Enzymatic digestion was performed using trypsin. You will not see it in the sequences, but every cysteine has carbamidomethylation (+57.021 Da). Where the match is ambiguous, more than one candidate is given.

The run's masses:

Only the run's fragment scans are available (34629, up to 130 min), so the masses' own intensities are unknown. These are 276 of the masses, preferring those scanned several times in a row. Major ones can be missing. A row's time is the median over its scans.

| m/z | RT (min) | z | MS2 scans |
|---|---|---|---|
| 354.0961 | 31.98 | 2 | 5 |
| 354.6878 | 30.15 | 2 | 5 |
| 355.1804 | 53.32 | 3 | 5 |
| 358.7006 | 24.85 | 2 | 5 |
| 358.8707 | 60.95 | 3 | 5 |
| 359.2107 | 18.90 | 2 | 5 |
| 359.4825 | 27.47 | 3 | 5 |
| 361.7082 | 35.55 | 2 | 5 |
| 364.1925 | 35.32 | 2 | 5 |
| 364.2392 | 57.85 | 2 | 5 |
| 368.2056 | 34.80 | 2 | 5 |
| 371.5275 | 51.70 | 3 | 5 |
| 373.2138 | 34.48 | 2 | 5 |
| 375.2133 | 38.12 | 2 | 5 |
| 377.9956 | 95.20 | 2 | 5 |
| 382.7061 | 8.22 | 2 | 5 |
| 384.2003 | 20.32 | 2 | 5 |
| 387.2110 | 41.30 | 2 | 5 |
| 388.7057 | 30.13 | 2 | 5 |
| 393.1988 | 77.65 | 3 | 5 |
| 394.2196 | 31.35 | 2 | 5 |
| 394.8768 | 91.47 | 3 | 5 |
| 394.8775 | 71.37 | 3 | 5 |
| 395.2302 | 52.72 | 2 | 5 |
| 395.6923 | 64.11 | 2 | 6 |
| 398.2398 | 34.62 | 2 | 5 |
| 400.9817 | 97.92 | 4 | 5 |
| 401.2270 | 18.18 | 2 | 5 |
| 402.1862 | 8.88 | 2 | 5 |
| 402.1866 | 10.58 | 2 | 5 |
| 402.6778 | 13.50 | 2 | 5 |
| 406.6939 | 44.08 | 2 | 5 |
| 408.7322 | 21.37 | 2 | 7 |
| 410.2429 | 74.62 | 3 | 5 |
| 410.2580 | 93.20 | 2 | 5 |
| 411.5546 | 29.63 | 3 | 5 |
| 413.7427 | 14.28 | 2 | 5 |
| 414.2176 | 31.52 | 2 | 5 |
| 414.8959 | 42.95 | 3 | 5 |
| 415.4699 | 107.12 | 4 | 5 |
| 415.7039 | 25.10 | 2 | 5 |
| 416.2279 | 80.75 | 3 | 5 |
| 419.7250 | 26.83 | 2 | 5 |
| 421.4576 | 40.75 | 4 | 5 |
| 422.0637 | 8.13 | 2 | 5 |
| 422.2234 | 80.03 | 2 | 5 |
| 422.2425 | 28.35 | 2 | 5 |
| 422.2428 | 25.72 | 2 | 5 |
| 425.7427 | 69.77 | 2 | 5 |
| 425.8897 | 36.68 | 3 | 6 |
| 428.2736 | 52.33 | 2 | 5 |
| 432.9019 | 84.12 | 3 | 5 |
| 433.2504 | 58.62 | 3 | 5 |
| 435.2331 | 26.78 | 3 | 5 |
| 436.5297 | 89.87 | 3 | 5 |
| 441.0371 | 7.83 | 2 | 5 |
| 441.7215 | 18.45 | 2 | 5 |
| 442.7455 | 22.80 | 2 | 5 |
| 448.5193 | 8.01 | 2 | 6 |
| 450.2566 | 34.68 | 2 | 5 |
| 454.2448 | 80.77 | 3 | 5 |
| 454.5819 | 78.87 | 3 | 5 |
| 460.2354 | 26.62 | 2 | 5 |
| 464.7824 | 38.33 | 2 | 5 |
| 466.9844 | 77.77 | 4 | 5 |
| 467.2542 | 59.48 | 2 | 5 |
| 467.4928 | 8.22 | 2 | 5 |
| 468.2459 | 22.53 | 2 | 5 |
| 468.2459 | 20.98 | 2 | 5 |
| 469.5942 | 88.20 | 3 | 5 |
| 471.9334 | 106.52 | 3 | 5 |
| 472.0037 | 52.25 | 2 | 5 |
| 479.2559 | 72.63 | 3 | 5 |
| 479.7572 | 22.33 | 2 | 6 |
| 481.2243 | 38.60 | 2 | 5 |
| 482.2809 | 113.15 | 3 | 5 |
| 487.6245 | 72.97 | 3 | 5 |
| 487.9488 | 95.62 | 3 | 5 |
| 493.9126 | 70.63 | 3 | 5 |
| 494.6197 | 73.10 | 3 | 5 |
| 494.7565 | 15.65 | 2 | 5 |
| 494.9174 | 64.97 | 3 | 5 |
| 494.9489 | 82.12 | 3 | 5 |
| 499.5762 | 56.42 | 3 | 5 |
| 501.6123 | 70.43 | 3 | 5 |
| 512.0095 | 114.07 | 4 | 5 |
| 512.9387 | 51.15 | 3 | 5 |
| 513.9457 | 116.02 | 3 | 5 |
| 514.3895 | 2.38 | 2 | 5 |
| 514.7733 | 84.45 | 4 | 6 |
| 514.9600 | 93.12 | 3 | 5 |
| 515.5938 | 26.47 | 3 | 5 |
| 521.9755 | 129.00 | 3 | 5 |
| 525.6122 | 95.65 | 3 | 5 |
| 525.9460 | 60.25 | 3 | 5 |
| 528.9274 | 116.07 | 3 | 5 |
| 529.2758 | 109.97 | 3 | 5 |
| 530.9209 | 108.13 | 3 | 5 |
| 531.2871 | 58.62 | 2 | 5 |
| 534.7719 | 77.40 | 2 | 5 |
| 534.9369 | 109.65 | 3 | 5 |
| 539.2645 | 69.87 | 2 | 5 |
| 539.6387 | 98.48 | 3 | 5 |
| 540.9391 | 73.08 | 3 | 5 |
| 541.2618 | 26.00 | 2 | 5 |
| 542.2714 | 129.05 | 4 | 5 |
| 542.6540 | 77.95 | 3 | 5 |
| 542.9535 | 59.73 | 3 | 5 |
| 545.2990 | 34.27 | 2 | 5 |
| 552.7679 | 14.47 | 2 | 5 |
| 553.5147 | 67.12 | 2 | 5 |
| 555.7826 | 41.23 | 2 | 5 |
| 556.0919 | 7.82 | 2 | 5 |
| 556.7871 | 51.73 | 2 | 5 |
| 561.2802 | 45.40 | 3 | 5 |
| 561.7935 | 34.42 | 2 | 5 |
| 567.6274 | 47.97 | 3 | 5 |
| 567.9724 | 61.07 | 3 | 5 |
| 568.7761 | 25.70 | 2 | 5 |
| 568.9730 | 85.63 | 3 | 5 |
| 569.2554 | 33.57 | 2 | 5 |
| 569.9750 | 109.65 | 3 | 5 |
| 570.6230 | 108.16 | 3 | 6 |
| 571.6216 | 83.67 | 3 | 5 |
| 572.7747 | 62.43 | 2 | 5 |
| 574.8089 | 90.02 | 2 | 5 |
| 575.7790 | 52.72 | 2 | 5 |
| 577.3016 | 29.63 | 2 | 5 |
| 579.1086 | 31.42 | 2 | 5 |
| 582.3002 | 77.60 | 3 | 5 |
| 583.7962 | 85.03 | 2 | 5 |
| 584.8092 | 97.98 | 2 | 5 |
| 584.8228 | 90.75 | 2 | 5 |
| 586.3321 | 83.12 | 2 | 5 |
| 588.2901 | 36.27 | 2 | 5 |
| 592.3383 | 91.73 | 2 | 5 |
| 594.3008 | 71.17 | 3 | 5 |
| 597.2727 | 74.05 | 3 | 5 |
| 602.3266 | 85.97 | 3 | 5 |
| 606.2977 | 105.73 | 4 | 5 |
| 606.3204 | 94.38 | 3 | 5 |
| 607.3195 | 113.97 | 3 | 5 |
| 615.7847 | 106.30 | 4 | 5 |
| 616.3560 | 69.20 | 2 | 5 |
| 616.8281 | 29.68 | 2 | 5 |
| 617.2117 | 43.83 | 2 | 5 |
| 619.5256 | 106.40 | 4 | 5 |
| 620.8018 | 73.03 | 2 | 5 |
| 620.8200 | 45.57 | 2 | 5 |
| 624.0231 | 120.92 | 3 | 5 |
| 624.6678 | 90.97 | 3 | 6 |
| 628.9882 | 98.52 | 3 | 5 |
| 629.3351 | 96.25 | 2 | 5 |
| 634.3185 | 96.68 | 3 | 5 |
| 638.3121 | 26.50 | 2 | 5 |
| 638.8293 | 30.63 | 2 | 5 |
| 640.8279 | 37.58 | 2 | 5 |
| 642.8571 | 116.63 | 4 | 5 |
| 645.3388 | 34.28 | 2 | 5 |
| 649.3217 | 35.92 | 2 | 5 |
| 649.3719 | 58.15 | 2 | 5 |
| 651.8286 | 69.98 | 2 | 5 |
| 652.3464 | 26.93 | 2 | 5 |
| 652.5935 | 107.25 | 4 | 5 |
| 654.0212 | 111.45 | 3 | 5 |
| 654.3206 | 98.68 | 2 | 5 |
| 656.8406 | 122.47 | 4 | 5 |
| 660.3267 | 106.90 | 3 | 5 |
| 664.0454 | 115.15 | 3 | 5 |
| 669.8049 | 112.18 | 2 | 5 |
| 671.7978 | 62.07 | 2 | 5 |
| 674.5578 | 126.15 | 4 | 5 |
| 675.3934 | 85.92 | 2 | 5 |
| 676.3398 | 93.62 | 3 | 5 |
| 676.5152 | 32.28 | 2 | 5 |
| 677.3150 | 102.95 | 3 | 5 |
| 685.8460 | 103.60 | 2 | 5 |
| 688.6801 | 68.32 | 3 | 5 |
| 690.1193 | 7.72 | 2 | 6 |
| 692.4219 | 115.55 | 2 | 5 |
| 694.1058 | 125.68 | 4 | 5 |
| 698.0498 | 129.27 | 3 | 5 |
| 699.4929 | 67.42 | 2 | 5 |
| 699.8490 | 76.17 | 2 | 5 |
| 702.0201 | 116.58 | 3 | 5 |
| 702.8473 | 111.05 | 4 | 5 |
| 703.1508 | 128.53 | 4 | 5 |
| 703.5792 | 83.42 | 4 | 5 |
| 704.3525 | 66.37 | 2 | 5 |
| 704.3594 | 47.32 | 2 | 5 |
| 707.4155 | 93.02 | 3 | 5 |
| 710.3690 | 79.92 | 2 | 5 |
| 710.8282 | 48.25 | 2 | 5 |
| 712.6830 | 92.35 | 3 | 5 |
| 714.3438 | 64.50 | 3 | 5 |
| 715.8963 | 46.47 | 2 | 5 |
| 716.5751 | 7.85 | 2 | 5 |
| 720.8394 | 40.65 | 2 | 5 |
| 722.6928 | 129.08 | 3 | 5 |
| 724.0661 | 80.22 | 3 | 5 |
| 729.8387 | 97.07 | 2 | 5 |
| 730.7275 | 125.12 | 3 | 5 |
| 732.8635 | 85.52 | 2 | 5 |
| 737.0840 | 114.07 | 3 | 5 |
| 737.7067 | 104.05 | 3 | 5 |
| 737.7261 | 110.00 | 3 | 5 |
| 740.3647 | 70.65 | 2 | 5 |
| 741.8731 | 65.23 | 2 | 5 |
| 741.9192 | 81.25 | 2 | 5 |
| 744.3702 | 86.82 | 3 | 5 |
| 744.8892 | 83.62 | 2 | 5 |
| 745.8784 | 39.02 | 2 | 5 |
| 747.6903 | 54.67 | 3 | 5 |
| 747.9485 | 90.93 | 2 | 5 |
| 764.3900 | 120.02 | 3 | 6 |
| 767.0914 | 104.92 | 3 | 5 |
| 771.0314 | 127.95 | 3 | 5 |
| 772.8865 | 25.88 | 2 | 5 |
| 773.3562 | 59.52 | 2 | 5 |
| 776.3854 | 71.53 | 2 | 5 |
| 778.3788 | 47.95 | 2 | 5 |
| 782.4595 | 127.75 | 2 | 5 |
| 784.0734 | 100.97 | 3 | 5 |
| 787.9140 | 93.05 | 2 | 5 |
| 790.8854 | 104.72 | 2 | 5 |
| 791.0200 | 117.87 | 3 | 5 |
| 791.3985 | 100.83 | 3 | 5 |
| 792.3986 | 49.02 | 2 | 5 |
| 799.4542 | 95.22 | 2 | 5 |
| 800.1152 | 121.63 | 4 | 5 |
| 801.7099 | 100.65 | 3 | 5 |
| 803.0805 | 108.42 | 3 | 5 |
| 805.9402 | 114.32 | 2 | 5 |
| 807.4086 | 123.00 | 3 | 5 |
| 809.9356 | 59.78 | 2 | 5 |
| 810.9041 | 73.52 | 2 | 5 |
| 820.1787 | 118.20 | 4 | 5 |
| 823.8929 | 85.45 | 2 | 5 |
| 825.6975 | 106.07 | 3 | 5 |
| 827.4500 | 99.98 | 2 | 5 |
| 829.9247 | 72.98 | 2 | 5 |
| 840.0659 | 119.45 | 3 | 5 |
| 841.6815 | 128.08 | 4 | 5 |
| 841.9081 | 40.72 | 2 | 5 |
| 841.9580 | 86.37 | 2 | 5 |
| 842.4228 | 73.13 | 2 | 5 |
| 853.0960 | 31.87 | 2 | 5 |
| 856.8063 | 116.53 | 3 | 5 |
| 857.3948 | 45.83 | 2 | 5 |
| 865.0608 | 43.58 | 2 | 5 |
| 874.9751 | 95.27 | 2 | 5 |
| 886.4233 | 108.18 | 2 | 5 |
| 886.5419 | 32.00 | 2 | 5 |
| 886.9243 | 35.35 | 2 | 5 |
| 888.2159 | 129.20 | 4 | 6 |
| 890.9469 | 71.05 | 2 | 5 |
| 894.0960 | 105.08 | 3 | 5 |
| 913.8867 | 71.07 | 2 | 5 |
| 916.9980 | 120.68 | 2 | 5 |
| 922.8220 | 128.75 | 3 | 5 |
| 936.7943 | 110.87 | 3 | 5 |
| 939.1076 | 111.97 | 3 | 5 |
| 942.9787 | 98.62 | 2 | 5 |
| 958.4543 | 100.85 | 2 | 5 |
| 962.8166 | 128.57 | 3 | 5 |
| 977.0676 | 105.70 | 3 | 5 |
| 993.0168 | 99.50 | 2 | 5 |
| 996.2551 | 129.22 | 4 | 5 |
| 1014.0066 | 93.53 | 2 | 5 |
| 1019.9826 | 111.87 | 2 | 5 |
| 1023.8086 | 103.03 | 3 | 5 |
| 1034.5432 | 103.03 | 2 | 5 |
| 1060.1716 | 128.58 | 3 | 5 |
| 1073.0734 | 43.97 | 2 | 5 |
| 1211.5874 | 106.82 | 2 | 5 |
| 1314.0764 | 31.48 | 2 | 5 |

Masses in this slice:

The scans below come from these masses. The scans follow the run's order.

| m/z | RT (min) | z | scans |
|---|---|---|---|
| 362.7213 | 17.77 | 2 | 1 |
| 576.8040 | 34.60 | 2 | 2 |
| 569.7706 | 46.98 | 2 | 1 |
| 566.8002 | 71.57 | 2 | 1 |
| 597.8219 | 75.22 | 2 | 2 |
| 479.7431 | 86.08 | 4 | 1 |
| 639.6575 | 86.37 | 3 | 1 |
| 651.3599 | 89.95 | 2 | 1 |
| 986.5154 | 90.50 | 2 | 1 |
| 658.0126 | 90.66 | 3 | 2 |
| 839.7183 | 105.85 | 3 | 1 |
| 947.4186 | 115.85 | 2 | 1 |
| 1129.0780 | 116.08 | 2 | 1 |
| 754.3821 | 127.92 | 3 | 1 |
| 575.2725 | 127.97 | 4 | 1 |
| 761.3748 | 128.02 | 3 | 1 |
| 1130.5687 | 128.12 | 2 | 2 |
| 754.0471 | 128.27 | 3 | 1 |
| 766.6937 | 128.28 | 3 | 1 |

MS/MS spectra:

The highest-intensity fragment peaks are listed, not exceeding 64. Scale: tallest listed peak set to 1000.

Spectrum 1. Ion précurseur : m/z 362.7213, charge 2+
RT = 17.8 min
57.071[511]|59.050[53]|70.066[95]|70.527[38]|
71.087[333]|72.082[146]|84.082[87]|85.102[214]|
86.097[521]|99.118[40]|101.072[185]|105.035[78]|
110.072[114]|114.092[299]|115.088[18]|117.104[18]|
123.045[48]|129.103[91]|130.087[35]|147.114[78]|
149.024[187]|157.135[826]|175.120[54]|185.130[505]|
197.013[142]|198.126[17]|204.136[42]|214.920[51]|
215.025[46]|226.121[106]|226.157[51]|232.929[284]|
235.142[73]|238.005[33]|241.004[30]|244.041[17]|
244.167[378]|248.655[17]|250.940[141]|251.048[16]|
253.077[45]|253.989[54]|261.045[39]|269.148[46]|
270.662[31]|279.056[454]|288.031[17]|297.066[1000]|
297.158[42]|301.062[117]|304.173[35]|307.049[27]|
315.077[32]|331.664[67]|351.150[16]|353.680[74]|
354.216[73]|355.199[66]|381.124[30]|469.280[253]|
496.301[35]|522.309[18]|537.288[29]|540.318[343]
Peaks accounted for: 147.11 y1 | 244.17 y2 | 469.28 y4 | 235.14 y4^2 | 540.32 y5 | 270.66 y5^2 | 185.13 b2 | 129.10 y1-18 | 130.09 y1-17 | 226.16 y2-18 | 354.22 y3-18 | 355.20 y3-17 | 157.14 a2 | 297.16 int. APQ | 70.07 immonium P | 84.08 immonium K-17 | 86.10 immonium L/I | 101.07 immonium Q
Top hit: ALAPQPK
Assignment confidence: fairly high, 95%
Could also be: n/a

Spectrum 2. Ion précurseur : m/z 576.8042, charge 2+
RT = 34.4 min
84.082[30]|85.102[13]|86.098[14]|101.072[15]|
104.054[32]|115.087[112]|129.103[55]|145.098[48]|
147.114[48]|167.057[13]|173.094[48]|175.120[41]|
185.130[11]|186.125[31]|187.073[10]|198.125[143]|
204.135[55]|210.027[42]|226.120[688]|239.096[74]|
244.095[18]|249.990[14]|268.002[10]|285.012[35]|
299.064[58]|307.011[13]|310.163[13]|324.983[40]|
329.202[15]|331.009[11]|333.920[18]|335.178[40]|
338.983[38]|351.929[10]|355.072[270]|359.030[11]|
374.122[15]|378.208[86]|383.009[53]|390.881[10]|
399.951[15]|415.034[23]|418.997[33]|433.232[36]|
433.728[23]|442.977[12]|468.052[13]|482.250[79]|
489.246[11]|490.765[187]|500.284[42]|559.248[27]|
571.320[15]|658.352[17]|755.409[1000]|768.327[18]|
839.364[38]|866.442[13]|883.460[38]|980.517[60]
Peaks accounted for: 175.12 y1 | 500.28 y4 | 571.32 y5 | 658.35 y6 | 755.41 y7 | 378.21 y7^2 | 883.46 y8 | 980.52 y9 | 490.77 y9^2 | 173.09 b2 | 866.44 y8-17 | 433.23 y8-18^2 | 433.73 y8-17^2 | 482.25 y9-17^2 | 145.10 a2 | 198.13 int. PQ-28 | 226.12 int. PQ | 101.07 immonium Q
Top hit: TAPQPSAPVER
Assignment confidence: high, 99%
Could also be: n/a

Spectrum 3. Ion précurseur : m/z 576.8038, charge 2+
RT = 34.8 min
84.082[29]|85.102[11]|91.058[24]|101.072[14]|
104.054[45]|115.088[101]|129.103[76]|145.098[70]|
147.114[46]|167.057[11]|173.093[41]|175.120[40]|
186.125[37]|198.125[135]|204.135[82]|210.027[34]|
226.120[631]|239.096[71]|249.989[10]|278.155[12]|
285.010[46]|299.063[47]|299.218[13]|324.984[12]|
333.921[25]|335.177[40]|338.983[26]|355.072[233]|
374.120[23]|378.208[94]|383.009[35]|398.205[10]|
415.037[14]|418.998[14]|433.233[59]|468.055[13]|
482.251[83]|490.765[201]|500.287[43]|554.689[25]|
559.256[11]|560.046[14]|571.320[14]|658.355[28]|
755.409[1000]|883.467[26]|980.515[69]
Same precursor as scan 2 and at about the same time. Shared peaks include that scan's y4, y5, y6, y7, y7^2, y8, y9 and y9^2.
Peaks accounted for: 175.12 y1 | 500.29 y4 | 571.32 y5 | 658.36 y6 | 755.41 y7 | 378.21 y7^2 | 883.47 y8 | 980.52 y9 | 490.77 y9^2 | 173.09 b2 | 398.21 b4 | 433.23 y8-18^2 | 482.25 y9-17^2 | 145.10 a2 | 198.13 int. PQ-28 | 226.12 int. PQ | 101.07 immonium Q
Top hit: TAPQPSAPVER
Assignment confidence: high, 99%
Could also be: n/a

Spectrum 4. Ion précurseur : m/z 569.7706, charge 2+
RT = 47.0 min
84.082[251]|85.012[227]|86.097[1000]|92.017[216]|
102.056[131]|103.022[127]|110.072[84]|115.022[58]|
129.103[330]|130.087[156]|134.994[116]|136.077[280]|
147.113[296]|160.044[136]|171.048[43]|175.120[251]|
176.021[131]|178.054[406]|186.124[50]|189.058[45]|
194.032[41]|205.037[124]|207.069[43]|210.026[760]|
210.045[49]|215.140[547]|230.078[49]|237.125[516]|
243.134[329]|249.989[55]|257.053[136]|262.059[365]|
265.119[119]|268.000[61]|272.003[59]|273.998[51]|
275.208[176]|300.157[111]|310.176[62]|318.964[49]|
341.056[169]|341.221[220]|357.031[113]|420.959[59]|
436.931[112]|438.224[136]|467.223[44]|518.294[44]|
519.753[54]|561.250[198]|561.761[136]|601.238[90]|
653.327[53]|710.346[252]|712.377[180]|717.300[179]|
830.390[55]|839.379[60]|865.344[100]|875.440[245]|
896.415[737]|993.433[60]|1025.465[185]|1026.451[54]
Peaks accounted for: 175.12 y1 | 467.22 y3 | 653.33 y5 | 710.35 y6 | 839.38 y7 | 896.42 y8 | 1025.47 y9 | 243.13 b2 | 300.16 b3 | 215.14 a2 | 561.25 precursor-17^2 | 86.10 immonium L/I | 102.06 immonium E | 136.08 immonium Y
Top hit: LEGEGSVYER
Assignment confidence: high, 99%
Could also be: n/a
Further peaks fit a co-eluting peptide: TYYGHGADKK, 2+, precursor 570.28. Ions: 147.11 y1 | 265.12 b2 | 275.21 y2 | 518.29 y5 | 712.38 y7 | 865.34 b8 | 875.44 y8

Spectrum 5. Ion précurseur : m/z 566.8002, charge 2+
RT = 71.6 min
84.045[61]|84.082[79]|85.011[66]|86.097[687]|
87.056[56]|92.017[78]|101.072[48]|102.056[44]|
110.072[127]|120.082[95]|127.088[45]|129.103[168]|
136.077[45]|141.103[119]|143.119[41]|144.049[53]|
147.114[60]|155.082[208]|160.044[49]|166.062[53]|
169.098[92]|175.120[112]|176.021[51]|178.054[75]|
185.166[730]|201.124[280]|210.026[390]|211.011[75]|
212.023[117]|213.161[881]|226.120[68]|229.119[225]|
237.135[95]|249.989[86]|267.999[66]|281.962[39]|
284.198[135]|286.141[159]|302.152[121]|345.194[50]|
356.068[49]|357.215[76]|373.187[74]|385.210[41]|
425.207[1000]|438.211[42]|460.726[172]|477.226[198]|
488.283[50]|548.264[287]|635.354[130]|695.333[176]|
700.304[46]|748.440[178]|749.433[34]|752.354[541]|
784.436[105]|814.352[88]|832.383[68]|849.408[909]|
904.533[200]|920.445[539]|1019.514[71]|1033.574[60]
Peaks accounted for: 175.12 y1 | 477.23 y4 | 548.26 y5 | 695.33 y6 | 752.35 y7 | 849.41 y8 | 425.21 y8^2 | 920.45 y9 | 460.73 y9^2 | 1019.51 y10 | 213.16 b2 | 284.20 b3 | 832.38 y8-17 | 185.17 a2 | 127.09 int. PG-28 | 141.10 int. AP-28 | 155.08 int. PG | 169.10 int. AP | 226.12 int. APG | 302.15 int. PGF | 373.19 int. APGF | 86.10 immonium L/I | 87.06 immonium N | 120.08 immonium F
Top hit: IVAPGFAGMNR
Assignment confidence: high, 99%
Could also be: n/a
Further peaks fit a co-eluting peptide: VEGVIFNQVK, 2+, precursor 566.82. Ions: 147.11 y1 | 229.12 b2 | 286.14 b3 | 385.21 b4 | 488.28 y4 | 635.35 y5 | 748.44 y6 | 904.53 y8 | 1033.57 y9

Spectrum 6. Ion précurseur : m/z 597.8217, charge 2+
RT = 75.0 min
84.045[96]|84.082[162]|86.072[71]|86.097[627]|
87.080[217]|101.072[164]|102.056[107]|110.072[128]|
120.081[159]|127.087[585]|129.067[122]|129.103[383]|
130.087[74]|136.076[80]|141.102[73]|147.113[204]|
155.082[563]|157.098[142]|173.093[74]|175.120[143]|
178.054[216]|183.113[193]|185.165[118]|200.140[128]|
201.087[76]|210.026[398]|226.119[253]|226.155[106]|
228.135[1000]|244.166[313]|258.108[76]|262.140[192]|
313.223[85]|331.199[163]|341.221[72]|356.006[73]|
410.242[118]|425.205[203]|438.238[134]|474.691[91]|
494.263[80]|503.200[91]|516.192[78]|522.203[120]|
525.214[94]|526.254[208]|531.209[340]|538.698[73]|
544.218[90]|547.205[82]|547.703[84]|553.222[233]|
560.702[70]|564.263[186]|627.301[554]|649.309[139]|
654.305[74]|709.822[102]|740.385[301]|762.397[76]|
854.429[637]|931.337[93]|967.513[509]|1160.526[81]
Peaks accounted for: 147.11 y1 | 262.14 y2 | 425.21 y3 | 526.25 y4 | 627.30 y5 | 740.39 y6 | 854.43 y7 | 967.51 y8 | 129.07 b2 | 228.14 b3 | 341.22 b4 | 129.10 y1-18 | 130.09 y1-17 | 438.24 b5-17 | 101.07 a2 | 200.14 a3 | 313.22 a4 | 157.10 int. GV | 84.08 immonium K-17 | 86.10 immonium L/I | 136.08 immonium Y
Top hit: AGVLNITTYDK
Assignment confidence: high, 99%
Could also be: n/a

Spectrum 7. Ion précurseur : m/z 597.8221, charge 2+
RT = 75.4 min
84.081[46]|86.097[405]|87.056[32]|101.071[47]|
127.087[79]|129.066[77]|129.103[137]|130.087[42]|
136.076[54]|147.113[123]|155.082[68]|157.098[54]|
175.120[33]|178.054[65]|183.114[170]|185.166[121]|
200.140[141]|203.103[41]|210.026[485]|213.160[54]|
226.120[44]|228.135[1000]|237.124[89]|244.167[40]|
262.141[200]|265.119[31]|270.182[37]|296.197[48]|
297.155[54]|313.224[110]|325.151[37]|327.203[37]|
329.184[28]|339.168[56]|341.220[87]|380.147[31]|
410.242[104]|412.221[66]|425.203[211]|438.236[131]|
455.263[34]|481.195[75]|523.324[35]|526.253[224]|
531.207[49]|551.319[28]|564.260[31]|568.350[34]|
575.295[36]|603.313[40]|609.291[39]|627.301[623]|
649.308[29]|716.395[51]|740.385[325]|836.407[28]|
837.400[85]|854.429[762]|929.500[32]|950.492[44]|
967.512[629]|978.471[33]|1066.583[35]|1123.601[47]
Same precursor as scan 6 and at about the same time. Shared peaks include scan 6's y1, y2, y3, y4, y5, y6, y7 and y8.
Peaks accounted for: 147.11 y1 | 262.14 y2 | 425.20 y3 | 526.25 y4 | 627.30 y5 | 740.39 y6 | 854.43 y7 | 967.51 y8 | 1066.58 y9 | 1123.60 y10 | 129.07 b2 | 228.14 b3 | 341.22 b4 | 455.26 b5 | 568.35 b6 | 129.10 y1-18 | 130.09 y1-17 | 609.29 y5-18 | 837.40 y7-17 | 950.49 y8-17 | 438.24 b5-17 | 551.32 b6-17 | 101.07 a2 | 200.14 a3 | 313.22 a4 | 157.10 int. GV | 185.17 int. VL-28 | 203.10 int. TT | 213.16 int. VL | 237.12 int. TY-28 | 265.12 int. TY | 270.18 int. GVL | 327.20 int. VLN | 329.18 int. NIT | 380.15 int. TYD | 481.20 int. TTYD | 84.08 immonium K-17 | 86.10 immonium L/I | 87.06 immonium N | 136.08 immonium Y
Top hit: AGVLNITTYDK
Assignment confidence: high, 99%
Could also be: n/a

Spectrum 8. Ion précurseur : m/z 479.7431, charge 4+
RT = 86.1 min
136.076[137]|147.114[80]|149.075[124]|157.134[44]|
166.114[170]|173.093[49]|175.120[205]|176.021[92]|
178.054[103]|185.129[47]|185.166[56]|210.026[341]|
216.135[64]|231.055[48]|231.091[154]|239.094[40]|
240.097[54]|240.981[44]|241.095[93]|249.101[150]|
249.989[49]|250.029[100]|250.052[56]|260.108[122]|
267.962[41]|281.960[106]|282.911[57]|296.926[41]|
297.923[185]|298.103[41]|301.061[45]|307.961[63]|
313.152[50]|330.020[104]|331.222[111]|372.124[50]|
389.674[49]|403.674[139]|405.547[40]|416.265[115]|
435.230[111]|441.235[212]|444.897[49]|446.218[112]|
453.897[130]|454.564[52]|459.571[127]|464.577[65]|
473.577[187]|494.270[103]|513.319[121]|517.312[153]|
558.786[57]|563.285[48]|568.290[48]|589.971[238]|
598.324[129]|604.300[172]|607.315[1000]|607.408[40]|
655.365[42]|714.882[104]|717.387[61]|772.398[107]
Peaks accounted for: 175.12 y1 | 331.22 y2 | 166.11 y2^2 | 494.27 y8^2 | 558.79 y9^2 | 607.32 y10^2 | 714.88 y12^2 | 772.40 y13^2 | 260.11 b2
Top hit: MQIDSKPEALDEIDRR
Assignment confidence: high, 99%
Could also be: n/a

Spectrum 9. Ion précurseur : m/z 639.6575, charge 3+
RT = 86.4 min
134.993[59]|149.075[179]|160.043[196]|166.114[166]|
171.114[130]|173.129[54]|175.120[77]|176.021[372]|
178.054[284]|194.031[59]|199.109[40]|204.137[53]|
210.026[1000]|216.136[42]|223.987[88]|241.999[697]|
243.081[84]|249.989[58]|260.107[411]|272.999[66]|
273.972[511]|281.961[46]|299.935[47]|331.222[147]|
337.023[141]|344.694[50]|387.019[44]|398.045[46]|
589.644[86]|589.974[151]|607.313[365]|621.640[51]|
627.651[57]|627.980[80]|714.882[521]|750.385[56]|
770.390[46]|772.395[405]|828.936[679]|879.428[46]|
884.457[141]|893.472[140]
Peaks accounted for: 175.12 y1 | 331.22 y2 | 166.11 y2^2 | 344.69 y5^2 | 607.31 y10^2 | 714.88 y12^2 | 772.40 y13^2 | 828.94 y14^2 | 260.11 b2 | 884.46 y15-17^2 | 243.08 b2-17
Top hit: MQIDSKPEALDEIDRR isolated at M+1
Assignment confidence: fairly high, 90%
Could also be: n/a

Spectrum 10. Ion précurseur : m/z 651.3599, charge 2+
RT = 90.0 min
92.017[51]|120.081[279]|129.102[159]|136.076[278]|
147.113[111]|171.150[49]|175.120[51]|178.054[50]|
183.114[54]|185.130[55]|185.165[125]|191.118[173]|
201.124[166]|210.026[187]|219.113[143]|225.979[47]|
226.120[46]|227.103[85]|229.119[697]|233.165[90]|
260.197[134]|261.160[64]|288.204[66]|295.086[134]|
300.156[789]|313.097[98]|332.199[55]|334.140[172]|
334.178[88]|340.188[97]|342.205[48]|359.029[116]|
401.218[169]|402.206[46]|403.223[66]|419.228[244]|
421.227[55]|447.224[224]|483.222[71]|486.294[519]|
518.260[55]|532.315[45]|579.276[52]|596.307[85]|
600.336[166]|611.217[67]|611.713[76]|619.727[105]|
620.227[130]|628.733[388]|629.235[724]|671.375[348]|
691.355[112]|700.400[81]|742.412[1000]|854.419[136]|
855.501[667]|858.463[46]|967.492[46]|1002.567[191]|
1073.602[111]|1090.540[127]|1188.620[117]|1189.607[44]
Peaks accounted for: 147.11 y1 | 260.20 y2 | 486.29 y4 | 600.34 y5 | 671.38 y6 | 742.41 y7 | 855.50 y8 | 1002.57 y9 | 1073.60 y10 | 1188.62 y11 | 229.12 b2 | 300.16 b3 | 447.22 b4 | 129.10 y1-18 | 201.12 a2 | 419.23 a4 | 185.13 int. IA | 191.12 int. AF-28 | 219.11 int. AF | 227.10 int. PE | 233.17 int. FI-28 | 261.16 int. FI | 332.20 int. AFI | 334.14 int. DAF | 340.19 int. PEL | 120.08 immonium F
Top hit: LDAFIAANPELK
Assignment confidence: high, 99%
Could also be: n/a

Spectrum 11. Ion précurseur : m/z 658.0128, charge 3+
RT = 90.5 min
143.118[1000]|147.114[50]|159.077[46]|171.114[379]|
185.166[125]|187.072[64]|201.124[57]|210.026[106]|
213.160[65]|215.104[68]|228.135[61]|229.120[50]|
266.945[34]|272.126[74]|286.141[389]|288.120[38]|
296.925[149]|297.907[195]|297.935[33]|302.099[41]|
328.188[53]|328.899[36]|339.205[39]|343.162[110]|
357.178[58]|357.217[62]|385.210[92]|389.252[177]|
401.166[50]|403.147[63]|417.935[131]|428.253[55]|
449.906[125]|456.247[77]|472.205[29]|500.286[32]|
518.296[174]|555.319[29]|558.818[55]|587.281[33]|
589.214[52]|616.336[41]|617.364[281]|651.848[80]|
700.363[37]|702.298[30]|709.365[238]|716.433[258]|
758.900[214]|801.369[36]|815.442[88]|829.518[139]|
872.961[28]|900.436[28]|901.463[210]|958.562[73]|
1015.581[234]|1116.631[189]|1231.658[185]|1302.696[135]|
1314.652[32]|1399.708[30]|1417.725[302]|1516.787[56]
Peaks accounted for: 147.11 y1 | 389.25 y4 | 518.30 y5 | 617.36 y6 | 716.43 y7 | 829.52 y8 | 958.56 y9 | 1015.58 y10 | 1116.63 y11 | 558.82 y11^2 | 1231.66 y12 | 616.34 y12^2 | 1302.70 y13 | 651.85 y13^2 | 1417.73 y14 | 709.37 y14^2 | 1516.79 y15 | 758.90 y15^2 | 815.44 y16^2 | 872.96 y17^2 | 901.46 y18^2 | 171.11 b2 | 228.14 b3 | 343.16 b4 | 456.25 b5 | 555.32 b6 | 500.29 y5-18 | 1399.71 y14-18 | 700.36 y14-18^2 | 143.12 a2 | 428.25 a5 | 159.08 int. TG | 185.17 int. LV-28 | 187.07 int. DA | 201.12 int. DL-28 | 213.16 int. LV | 215.10 int. VD | 229.12 int. DL | 272.13 int. VGD | 286.14 int. GDL | 288.12 int. ADT | 302.10 int. DAD | 328.19 int. DLV | 385.21 int. VGDL | 401.17 int. VDAD | 403.15 int. DADT
Top hit: AVGDLVDADTGEIVVEGGKK
Assignment confidence: high, 99%
Could also be: n/a

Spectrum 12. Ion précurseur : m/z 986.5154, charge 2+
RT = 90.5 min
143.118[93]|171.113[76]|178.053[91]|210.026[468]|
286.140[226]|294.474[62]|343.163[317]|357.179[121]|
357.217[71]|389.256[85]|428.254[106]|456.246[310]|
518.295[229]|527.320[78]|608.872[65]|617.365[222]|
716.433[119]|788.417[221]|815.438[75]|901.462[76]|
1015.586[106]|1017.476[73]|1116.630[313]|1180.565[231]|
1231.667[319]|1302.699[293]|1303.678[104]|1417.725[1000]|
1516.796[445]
Same neutral mass as scan 11, in a different charge state and at about the same time. Shared peaks include that scan's y10, y11, y12, y13, y14, y15, y16^2 and y18^2.
Peaks accounted for: 389.26 y4 | 518.30 y5 | 617.37 y6 | 716.43 y7 | 1015.59 y10 | 1116.63 y11 | 1231.67 y12 | 1302.70 y13 | 1417.73 y14 | 1516.80 y15 | 815.44 y16^2 | 901.46 y18^2 | 171.11 b2 | 343.16 b4 | 456.25 b5 | 143.12 a2 | 428.25 a5 | 286.14 int. GDL
Top hit: AVGDLVDADTGEIVVEGGKK
Assignment confidence: high, 99%
Could also be: n/a

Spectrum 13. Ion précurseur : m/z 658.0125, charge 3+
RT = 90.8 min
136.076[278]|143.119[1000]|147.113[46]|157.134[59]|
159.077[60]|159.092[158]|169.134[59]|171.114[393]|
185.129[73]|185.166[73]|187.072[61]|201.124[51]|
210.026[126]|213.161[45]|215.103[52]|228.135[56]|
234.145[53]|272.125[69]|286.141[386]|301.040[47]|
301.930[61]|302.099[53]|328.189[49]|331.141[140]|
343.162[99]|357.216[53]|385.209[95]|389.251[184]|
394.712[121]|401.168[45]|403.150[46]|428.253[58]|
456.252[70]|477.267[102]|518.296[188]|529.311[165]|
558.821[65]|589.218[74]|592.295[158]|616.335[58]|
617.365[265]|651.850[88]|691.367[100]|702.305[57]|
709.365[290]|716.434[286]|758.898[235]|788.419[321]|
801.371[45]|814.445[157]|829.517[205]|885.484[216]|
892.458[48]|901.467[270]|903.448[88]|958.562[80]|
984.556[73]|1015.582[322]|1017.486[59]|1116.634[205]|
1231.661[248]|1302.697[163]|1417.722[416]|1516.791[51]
The same neutral mass as scan 12, in a different charge state and at about the same time. Shared peaks include scan 12's y7, y10, y11, y12, y13, y14, y15 and y18^2.
Peaks accounted for: 147.11 y1 | 389.25 y4 | 518.30 y5 | 617.37 y6 | 716.43 y7 | 829.52 y8 | 958.56 y9 | 1015.58 y10 | 1116.63 y11 | 558.82 y11^2 | 1231.66 y12 | 616.34 y12^2 | 1302.70 y13 | 651.85 y13^2 | 1417.72 y14 | 709.37 y14^2 | 1516.79 y15 | 758.90 y15^2 | 901.47 y18^2 | 171.11 b2 | 228.14 b3 | 343.16 b4 | 456.25 b5 | 892.46 y18-18^2 | 143.12 a2 | 428.25 a5 | 159.08 int. TG | 185.17 int. LV-28 | 187.07 int. DA | 213.16 int. LV | 215.10 int. VD | 272.13 int. VGD | 286.14 int. GDL | 302.10 int. DAD | 328.19 int. DLV | 385.21 int. VGDL | 401.17 int. VDAD | 403.15 int. DADT
Top hit: AVGDLVDADTGEIVVEGGKK
Assignment confidence: high, 99%
Could also be: n/a

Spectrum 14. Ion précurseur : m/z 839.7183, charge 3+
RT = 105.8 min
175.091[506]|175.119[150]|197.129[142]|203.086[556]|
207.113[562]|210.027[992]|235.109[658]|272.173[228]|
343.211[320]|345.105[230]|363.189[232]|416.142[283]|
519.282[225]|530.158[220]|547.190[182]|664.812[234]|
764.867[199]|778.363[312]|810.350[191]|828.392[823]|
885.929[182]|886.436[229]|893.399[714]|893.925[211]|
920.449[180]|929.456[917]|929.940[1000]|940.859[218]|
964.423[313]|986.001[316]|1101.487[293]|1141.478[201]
Peaks accounted for: 363.19 y3 | 519.28 y5 | 778.36 y8 | 893.40 y9 | 964.42 y10 | 1101.49 y11 | 664.81 y13^2 | 764.87 y15^2 | 885.93 y17^2 | 929.46 y18^2 | 986.00 y19^2 | 203.09 b2 | 547.19 b5 | 920.45 y18-18^2 | 530.16 b5-17 | 175.09 a2 | 345.11 int. DND | 416.14 int. ADND | 886.44 y17^2 iso1
Top hit: MADNDISLESIVQHAN[Deamidated]GSDGVSEK
Assignment confidence: high, 98%
Could also be: n/a

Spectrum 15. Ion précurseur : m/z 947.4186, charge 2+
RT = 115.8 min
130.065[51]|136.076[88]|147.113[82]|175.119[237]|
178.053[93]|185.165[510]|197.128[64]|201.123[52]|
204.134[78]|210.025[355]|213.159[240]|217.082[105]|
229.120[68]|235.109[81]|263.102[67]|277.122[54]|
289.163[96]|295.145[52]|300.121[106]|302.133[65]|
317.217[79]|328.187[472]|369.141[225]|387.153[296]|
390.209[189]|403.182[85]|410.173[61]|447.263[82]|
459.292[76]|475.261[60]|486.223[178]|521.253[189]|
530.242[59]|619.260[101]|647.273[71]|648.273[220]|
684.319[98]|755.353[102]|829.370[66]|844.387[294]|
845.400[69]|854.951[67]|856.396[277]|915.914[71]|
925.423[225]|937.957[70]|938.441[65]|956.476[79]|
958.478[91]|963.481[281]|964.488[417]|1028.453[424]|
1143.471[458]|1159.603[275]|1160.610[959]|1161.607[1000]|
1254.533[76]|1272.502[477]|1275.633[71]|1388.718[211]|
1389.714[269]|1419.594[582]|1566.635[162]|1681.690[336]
Peaks accounted for: 175.12 y1 | 289.16 y3 | 390.21 y4 | 521.25 y5 | 684.32 y6 | 755.35 y7 | 856.40 y8 | 486.22 y9^2 | 1028.45 y10 | 1143.47 y11 | 1272.50 y12 | 1419.59 y13 | 1566.64 y14 | 1681.69 y15 | 213.16 b2 | 328.19 b3 | 475.26 b4 | 185.17 a2 | 447.26 a4 | 235.11 int. AY | 263.10 int. DF | 295.15 int. FF | 410.17 int. DFF | 136.08 immonium Y
Top hit: IVDFFEDGDTAYMTGGR
Assignment confidence: high, 99%
Could also be: n/a
Further peaks fit a co-eluting peptide: DTTSVDLPVPDYEAAIGK, 2+, precursor 945.97. Ions: 147.11 y1 | 204.13 y2 | 217.08 b2 | 317.22 y3 | 459.29 y5 | 619.26 b6 | 963.48 y9 | 1159.60 y11

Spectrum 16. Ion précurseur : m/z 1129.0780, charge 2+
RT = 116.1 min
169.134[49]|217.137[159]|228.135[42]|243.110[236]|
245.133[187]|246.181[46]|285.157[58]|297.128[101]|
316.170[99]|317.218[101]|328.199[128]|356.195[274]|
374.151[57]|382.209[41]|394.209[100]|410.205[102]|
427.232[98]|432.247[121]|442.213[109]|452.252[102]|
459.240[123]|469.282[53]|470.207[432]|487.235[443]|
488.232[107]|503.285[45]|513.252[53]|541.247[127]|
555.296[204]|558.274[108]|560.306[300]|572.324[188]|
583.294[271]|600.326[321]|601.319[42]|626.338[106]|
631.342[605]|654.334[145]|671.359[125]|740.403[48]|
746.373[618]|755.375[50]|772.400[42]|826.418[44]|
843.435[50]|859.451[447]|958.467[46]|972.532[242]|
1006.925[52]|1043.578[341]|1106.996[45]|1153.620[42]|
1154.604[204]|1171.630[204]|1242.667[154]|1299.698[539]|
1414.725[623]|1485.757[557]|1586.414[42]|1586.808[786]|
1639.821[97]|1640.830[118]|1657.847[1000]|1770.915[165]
Peaks accounted for: 246.18 y2 | 317.22 y3 | 432.25 y4 | 503.29 y5 | 560.31 y6 | 631.34 y7 | 746.37 y8 | 859.45 y9 | 972.53 y10 | 1043.58 y11 | 1171.63 y12 | 1242.67 y13 | 1299.70 y14 | 1414.73 y15 | 1485.76 y16 | 1586.81 y17 | 1657.85 y18 | 1770.92 y19 | 245.13 b2 | 316.17 b3 | 487.24 b5 | 600.33 b6 | 671.36 b7 | 772.40 b8 | 843.44 b9 | 958.47 b10 | 1153.62 y12-18 | 1154.60 y12-17 | 1639.82 y18-18 | 1640.83 y18-17 | 470.21 b5-17 | 583.29 b6-17 | 654.33 b7-17 | 755.38 b8-17 | 826.42 b9-17 | 217.14 a2 | 459.24 a5 | 572.32 a6 | 228.14 int. NI | 243.11 int. AGN | 285.16 int. GNI | 356.20 int. AGNI | 374.15 int. MAGN
Top hit: IMAGNIATADGAQALIDAGADAVK
Assignment confidence: high, 99%
Could also be: n/a

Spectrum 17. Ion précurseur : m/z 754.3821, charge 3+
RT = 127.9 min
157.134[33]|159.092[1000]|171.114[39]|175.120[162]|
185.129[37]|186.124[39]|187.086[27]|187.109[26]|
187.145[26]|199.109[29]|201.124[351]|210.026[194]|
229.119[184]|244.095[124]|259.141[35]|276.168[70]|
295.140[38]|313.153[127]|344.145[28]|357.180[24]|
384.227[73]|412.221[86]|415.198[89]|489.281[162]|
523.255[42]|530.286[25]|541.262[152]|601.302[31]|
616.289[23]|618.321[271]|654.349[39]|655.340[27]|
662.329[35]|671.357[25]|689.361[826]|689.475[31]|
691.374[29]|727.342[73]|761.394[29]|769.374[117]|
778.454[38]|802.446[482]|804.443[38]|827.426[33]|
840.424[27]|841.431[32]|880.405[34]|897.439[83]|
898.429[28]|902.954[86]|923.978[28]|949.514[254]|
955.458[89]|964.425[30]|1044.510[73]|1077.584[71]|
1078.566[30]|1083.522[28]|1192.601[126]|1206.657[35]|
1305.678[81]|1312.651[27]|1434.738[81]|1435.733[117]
Peaks accounted for: 175.12 y1 | 276.17 y2 | 489.28 y4 | 618.32 y5 | 689.36 y6 | 802.45 y7 | 949.51 y8 | 1077.58 y9 | 1192.60 y10 | 1305.68 y11 | 1434.74 y12 | 229.12 b2 | 415.20 b3 | 727.34 b6 | 955.46 b8 | 259.14 y2-17 | 601.30 y5-17 | 671.36 y6-18 | 530.29 y9-18^2 | 201.12 a2 | 157.13 int. IA-28 | 171.11 int. PT-28 | 185.13 int. IA | 199.11 int. PT | 244.10 int. DQ | 295.14 int. PTN-18 | 313.15 int. PTN | 357.18 int. IDQ | 412.22 int. PTNV | 541.26 int. PTNVE | 654.35 int. PTNVEI | 159.09 immonium W | 1435.73 y12 iso1
Top hit: DIWPTNVEIDQFIAENVTR isolated at M+1
Assignment confidence: high, 99%
Could also be: n/a

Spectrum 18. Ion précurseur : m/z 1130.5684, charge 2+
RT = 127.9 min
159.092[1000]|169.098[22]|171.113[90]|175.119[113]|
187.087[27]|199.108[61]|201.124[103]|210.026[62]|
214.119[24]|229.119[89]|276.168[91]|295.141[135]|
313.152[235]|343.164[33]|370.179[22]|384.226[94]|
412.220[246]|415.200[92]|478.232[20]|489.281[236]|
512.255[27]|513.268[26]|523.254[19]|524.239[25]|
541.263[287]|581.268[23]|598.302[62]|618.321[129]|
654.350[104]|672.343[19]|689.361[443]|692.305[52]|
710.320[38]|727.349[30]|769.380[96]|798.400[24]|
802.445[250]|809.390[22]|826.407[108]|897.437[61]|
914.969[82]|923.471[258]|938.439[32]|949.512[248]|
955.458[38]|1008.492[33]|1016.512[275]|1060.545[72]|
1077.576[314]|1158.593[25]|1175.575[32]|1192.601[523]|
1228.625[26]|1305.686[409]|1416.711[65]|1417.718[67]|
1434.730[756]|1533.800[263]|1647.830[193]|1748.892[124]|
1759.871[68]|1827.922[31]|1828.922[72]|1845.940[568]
Peaks accounted for: 175.12 y1 | 276.17 y2 | 489.28 y4 | 618.32 y5 | 689.36 y6 | 802.45 y7 | 949.51 y8 | 1077.58 y9 | 1192.60 y10 | 1305.69 y11 | 1434.73 y12 | 1533.80 y13 | 1647.83 y14 | 1748.89 y15 | 1845.94 y16 | 923.47 y16^2 | 1016.51 y17^2 | 229.12 b2 | 415.20 b3 | 512.26 b4 | 727.35 b6 | 826.41 b7 | 955.46 b8 | 672.34 y6-17 | 1060.55 y9-17 | 1175.58 y10-17 | 1416.71 y12-18 | 1417.72 y12-17 | 1827.92 y16-18 | 1828.92 y16-17 | 914.97 y16-17^2 | 710.32 b6-17 | 809.39 b7-17 | 938.44 b8-17 | 201.12 a2 | 171.11 int. PT-28 | 199.11 int. PT | 214.12 int. NV | 295.14 int. PTN-18 | 313.15 int. PTN | 343.16 int. NVE | 412.22 int. PTNV | 541.26 int. PTNVE | 654.35 int. PTNVEI | 159.09 immonium W
Top hit: DIWPTNVEIDQFIAENVTR
Assignment confidence: high, 99%
Could also be: n/a

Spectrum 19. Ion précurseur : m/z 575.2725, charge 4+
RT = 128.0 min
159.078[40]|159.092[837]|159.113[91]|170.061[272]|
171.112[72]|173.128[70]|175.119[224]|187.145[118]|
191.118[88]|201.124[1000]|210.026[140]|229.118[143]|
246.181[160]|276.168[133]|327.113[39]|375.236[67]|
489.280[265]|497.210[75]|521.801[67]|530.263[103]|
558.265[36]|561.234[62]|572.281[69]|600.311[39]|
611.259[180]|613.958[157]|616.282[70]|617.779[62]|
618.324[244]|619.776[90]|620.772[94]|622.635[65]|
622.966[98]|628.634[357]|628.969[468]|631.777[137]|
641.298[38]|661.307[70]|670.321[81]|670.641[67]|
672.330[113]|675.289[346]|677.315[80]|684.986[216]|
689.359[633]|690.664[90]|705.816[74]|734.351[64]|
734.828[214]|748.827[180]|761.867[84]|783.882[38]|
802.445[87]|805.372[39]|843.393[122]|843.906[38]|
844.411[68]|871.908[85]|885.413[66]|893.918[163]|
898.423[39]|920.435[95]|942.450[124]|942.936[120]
Compared with scan 18, this peptide measures about 37.94 Da heavier. The peaks in common include that scan's b2, y1, y2, y4, y5, y6 and y7. Shifted by that mass, divided by the ion's charge: scan 18's y16^2 to 942.45.
Peaks accounted for: 175.12 y1 | 276.17 y2 | 375.24 y3 | 489.28 y4 | 618.32 y5 | 689.36 y6 | 802.45 y7 | 843.39 y14^2 | 893.92 y15^2 | 942.45 y16^2 | 229.12 b2 | 600.31 y5-18 | 672.33 y6-17 | 885.41 y15-17^2 | 201.12 a2 | 159.09 immonium W
Top hit: DIWPTNVEIDQFIAENVTR plus a calcium ion in place of two protons (+37.947 Da), site not determined
Assignment confidence: fairly high, 90%
Could also be: n/a

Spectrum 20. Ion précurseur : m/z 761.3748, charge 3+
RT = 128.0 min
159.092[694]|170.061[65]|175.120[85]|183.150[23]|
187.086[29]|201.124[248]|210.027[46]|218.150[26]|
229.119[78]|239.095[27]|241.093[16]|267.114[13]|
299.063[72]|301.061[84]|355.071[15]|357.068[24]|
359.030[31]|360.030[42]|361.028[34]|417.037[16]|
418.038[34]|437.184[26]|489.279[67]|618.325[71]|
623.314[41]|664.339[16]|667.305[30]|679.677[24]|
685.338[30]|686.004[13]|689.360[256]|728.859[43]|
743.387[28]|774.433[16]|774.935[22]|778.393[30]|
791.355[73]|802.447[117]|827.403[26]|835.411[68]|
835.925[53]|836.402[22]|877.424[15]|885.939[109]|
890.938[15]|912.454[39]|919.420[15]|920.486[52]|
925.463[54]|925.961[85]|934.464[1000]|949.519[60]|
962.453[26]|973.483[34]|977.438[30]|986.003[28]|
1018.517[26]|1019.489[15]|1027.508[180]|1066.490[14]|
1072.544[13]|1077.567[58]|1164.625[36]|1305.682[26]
Compared with scan 18, this peptide measures about 21.98 Da heavier. Recurring here: that scan's y1, y4, y5, y6, y7, y8, y9 and y11. Moved by the same mass, divided by the ion's charge: that scan's b8 to 977.44, y16^2 to 934.46, y17^2 to 1027.51.
Peaks accounted for: 175.12 y1 | 489.28 y4 | 618.33 y5 | 689.36 y6 | 802.45 y7 | 949.52 y8 | 1077.57 y9 | 1305.68 y11 | 728.86 y12^2 | 778.39 y13^2 | 835.41 y14^2 | 885.94 y15^2 | 934.46 y16^2 | 623.31 y16^3 | 1027.51 y17^2 | 685.34 y17^3 | 229.12 b2 | 977.44 b8 | 877.42 y15-17^2 | 925.46 y16-18^2 | 925.96 y16-17^2 | 201.12 a2 | 159.09 immonium W
Top hit: DIWPTNVEIDQFIAENVTR with a sodium ion in place of a proton (+21.982 Da) (unlocalised)
Assignment confidence: fairly high, 90%
Could also be: n/a

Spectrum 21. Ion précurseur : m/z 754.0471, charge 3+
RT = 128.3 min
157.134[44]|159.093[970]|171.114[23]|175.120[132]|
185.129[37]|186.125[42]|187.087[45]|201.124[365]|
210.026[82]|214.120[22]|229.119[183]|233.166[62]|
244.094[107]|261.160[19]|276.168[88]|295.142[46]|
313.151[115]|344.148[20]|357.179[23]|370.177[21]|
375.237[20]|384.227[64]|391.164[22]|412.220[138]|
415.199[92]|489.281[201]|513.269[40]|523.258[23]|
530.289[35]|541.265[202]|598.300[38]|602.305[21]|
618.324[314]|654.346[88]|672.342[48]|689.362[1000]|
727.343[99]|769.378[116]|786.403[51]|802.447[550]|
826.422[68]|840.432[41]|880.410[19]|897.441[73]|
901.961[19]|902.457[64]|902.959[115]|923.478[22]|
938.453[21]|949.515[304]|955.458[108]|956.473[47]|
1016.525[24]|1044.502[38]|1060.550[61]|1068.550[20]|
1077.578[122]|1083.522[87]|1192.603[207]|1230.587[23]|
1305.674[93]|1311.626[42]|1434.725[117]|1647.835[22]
The same neutral mass as scan 18, at another charge and at about the same time. The peaks in common include scan 18's y8, y9, y10, y11, y12, y14, y16^2 and y17^2.
Peaks accounted for: 175.12 y1 | 276.17 y2 | 375.24 y3 | 489.28 y4 | 618.32 y5 | 689.36 y6 | 802.45 y7 | 949.52 y8 | 1077.58 y9 | 1192.60 y10 | 1305.67 y11 | 1434.73 y12 | 1647.84 y14 | 923.48 y16^2 | 1016.53 y17^2 | 229.12 b2 | 415.20 b3 | 727.34 b6 | 826.42 b7 | 955.46 b8 | 1068.55 b9 | 1311.63 b11 | 1060.55 y9-17 | 530.29 y9-18^2 | 201.12 a2 | 157.13 int. IA-28 | 185.13 int. IA | 186.13 int. NV-28 | 214.12 int. NV | 233.17 int. FI-28 | 244.09 int. DQ | 261.16 int. FI | 295.14 int. PTN-18 | 313.15 int. PTN | 357.18 int. IDQ | 391.16 int. DQF | 412.22 int. PTNV | 541.27 int. PTNVE | 654.35 int. PTNVEI | 159.09 immonium W
Top hit: DIWPTNVEIDQFIAENVTR
Assignment confidence: high, 99%
Could also be: n/a

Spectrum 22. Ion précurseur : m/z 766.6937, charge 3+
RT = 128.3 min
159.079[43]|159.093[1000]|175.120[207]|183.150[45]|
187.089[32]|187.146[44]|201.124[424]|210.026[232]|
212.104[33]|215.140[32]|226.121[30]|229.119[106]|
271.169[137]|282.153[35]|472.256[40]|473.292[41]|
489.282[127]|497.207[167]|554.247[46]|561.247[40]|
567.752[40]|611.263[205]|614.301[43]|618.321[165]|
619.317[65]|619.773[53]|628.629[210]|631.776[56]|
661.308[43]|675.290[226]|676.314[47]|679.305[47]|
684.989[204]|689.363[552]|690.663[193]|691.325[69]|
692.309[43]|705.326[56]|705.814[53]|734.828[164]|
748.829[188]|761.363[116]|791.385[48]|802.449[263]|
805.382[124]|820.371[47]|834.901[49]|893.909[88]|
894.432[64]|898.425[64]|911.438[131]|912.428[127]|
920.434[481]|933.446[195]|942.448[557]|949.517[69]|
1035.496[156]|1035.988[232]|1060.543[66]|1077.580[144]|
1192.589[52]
Same neutral mass as scan 19, at another charge and at about the same time. Shared peaks include that scan's b2, y1, y4, y5, y6, y7, y15^2 and y16^2.
Peaks accounted for: 175.12 y1 | 489.28 y4 | 618.32 y5 | 689.36 y6 | 802.45 y7 | 949.52 y8 | 1077.58 y9 | 1192.59 y10 | 893.91 y15^2 | 942.45 y16^2 | 1035.50 y17^2 | 690.66 y17^3 | 229.12 b2 | 472.26 y4-17 | 1060.54 y9-17 | 834.90 y14-17^2 | 933.45 y16-18^2 | 201.12 a2 | 159.09 immonium W
Top hit: DIWPTNVEIDQFIAENVTR, carrying a calcium ion in place of two protons (+37.947 Da) at an undetermined site
Assignment confidence: fairly high, 90%
Could also be: n/a

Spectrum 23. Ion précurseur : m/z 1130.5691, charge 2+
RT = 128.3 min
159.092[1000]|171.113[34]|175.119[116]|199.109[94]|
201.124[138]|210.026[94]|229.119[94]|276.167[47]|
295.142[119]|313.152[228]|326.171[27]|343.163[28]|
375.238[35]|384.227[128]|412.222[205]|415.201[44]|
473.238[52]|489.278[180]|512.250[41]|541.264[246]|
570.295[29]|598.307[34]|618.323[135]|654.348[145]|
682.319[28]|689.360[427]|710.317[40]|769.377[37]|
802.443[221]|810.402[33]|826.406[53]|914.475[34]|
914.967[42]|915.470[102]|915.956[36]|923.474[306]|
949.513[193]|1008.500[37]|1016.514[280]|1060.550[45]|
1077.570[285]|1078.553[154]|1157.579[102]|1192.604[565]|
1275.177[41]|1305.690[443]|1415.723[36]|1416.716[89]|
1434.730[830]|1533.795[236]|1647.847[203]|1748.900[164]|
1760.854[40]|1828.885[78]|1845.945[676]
The same precursor as scan 18 and at about the same time. Recurring here: that scan's y11, y12, y13, y14, y15, y16, y16^2 and y17^2.
Peaks accounted for: 175.12 y1 | 276.17 y2 | 375.24 y3 | 489.28 y4 | 618.32 y5 | 689.36 y6 | 802.44 y7 | 949.51 y8 | 1077.57 y9 | 1192.60 y10 | 1305.69 y11 | 1434.73 y12 | 1533.80 y13 | 1647.85 y14 | 1748.90 y15 | 1845.95 y16 | 923.47 y16^2 | 1016.51 y17^2 | 229.12 b2 | 415.20 b3 | 512.25 b4 | 826.41 b7 | 1060.55 y9-17 | 1416.72 y12-18 | 914.48 y16-18^2 | 914.97 y16-17^2 | 710.32 b6-17 | 201.12 a2 | 171.11 int. PT-28 | 199.11 int. PT | 295.14 int. PTN-18 | 313.15 int. PTN | 343.16 int. NVE | 412.22 int. PTNV | 541.26 int. PTNVE | 654.35 int. PTNVEI | 159.09 immonium W
Top hit: DIWPTNVEIDQFIAENVTR
Assignment confidence: high, 99%
Could also be: n/a

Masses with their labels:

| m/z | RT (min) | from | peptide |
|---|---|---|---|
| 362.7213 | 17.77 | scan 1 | ALAPQPK |
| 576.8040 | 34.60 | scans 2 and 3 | TAPQPSAPVER |
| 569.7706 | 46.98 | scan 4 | LEGEGSVYER |
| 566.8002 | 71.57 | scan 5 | IVAPGFAGMNR |
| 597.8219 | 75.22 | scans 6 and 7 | AGVLNITTYDK |
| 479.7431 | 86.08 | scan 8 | MQIDSKPEALDEIDRR |
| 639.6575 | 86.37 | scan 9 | MQIDSKPEALDEIDRR isolated at M+1 |
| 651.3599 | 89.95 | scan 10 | LDAFIAANPELK |
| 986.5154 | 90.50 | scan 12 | AVGDLVDADTGEIVVEGGKK |
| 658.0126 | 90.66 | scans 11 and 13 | AVGDLVDADTGEIVVEGGKK |
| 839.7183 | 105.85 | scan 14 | MADNDISLESIVQHAN[Deamidated]GSDGVSEK |
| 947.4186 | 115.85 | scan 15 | IVDFFEDGDTAYMTGGR |
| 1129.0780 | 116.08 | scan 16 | IMAGNIATADGAQALIDAGADAVK |
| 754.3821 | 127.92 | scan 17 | DIWPTNVEIDQFIAENVTR isolated at M+1 |
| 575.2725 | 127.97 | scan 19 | DIWPTNVEIDQFIAENVTR and a calcium ion in place of two protons (+37.947 Da), position not fixed by the fragments |
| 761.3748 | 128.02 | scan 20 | DIWPTNVEIDQFIAENVTR with a sodium ion in place of a proton (+21.982 Da) (unlocalised) |
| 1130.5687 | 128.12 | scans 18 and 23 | DIWPTNVEIDQFIAENVTR |
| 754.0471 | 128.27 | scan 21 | DIWPTNVEIDQFIAENVTR |
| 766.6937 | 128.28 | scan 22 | DIWPTNVEIDQFIAENVTR + a calcium ion in place of two protons (+37.947 Da) (site open) |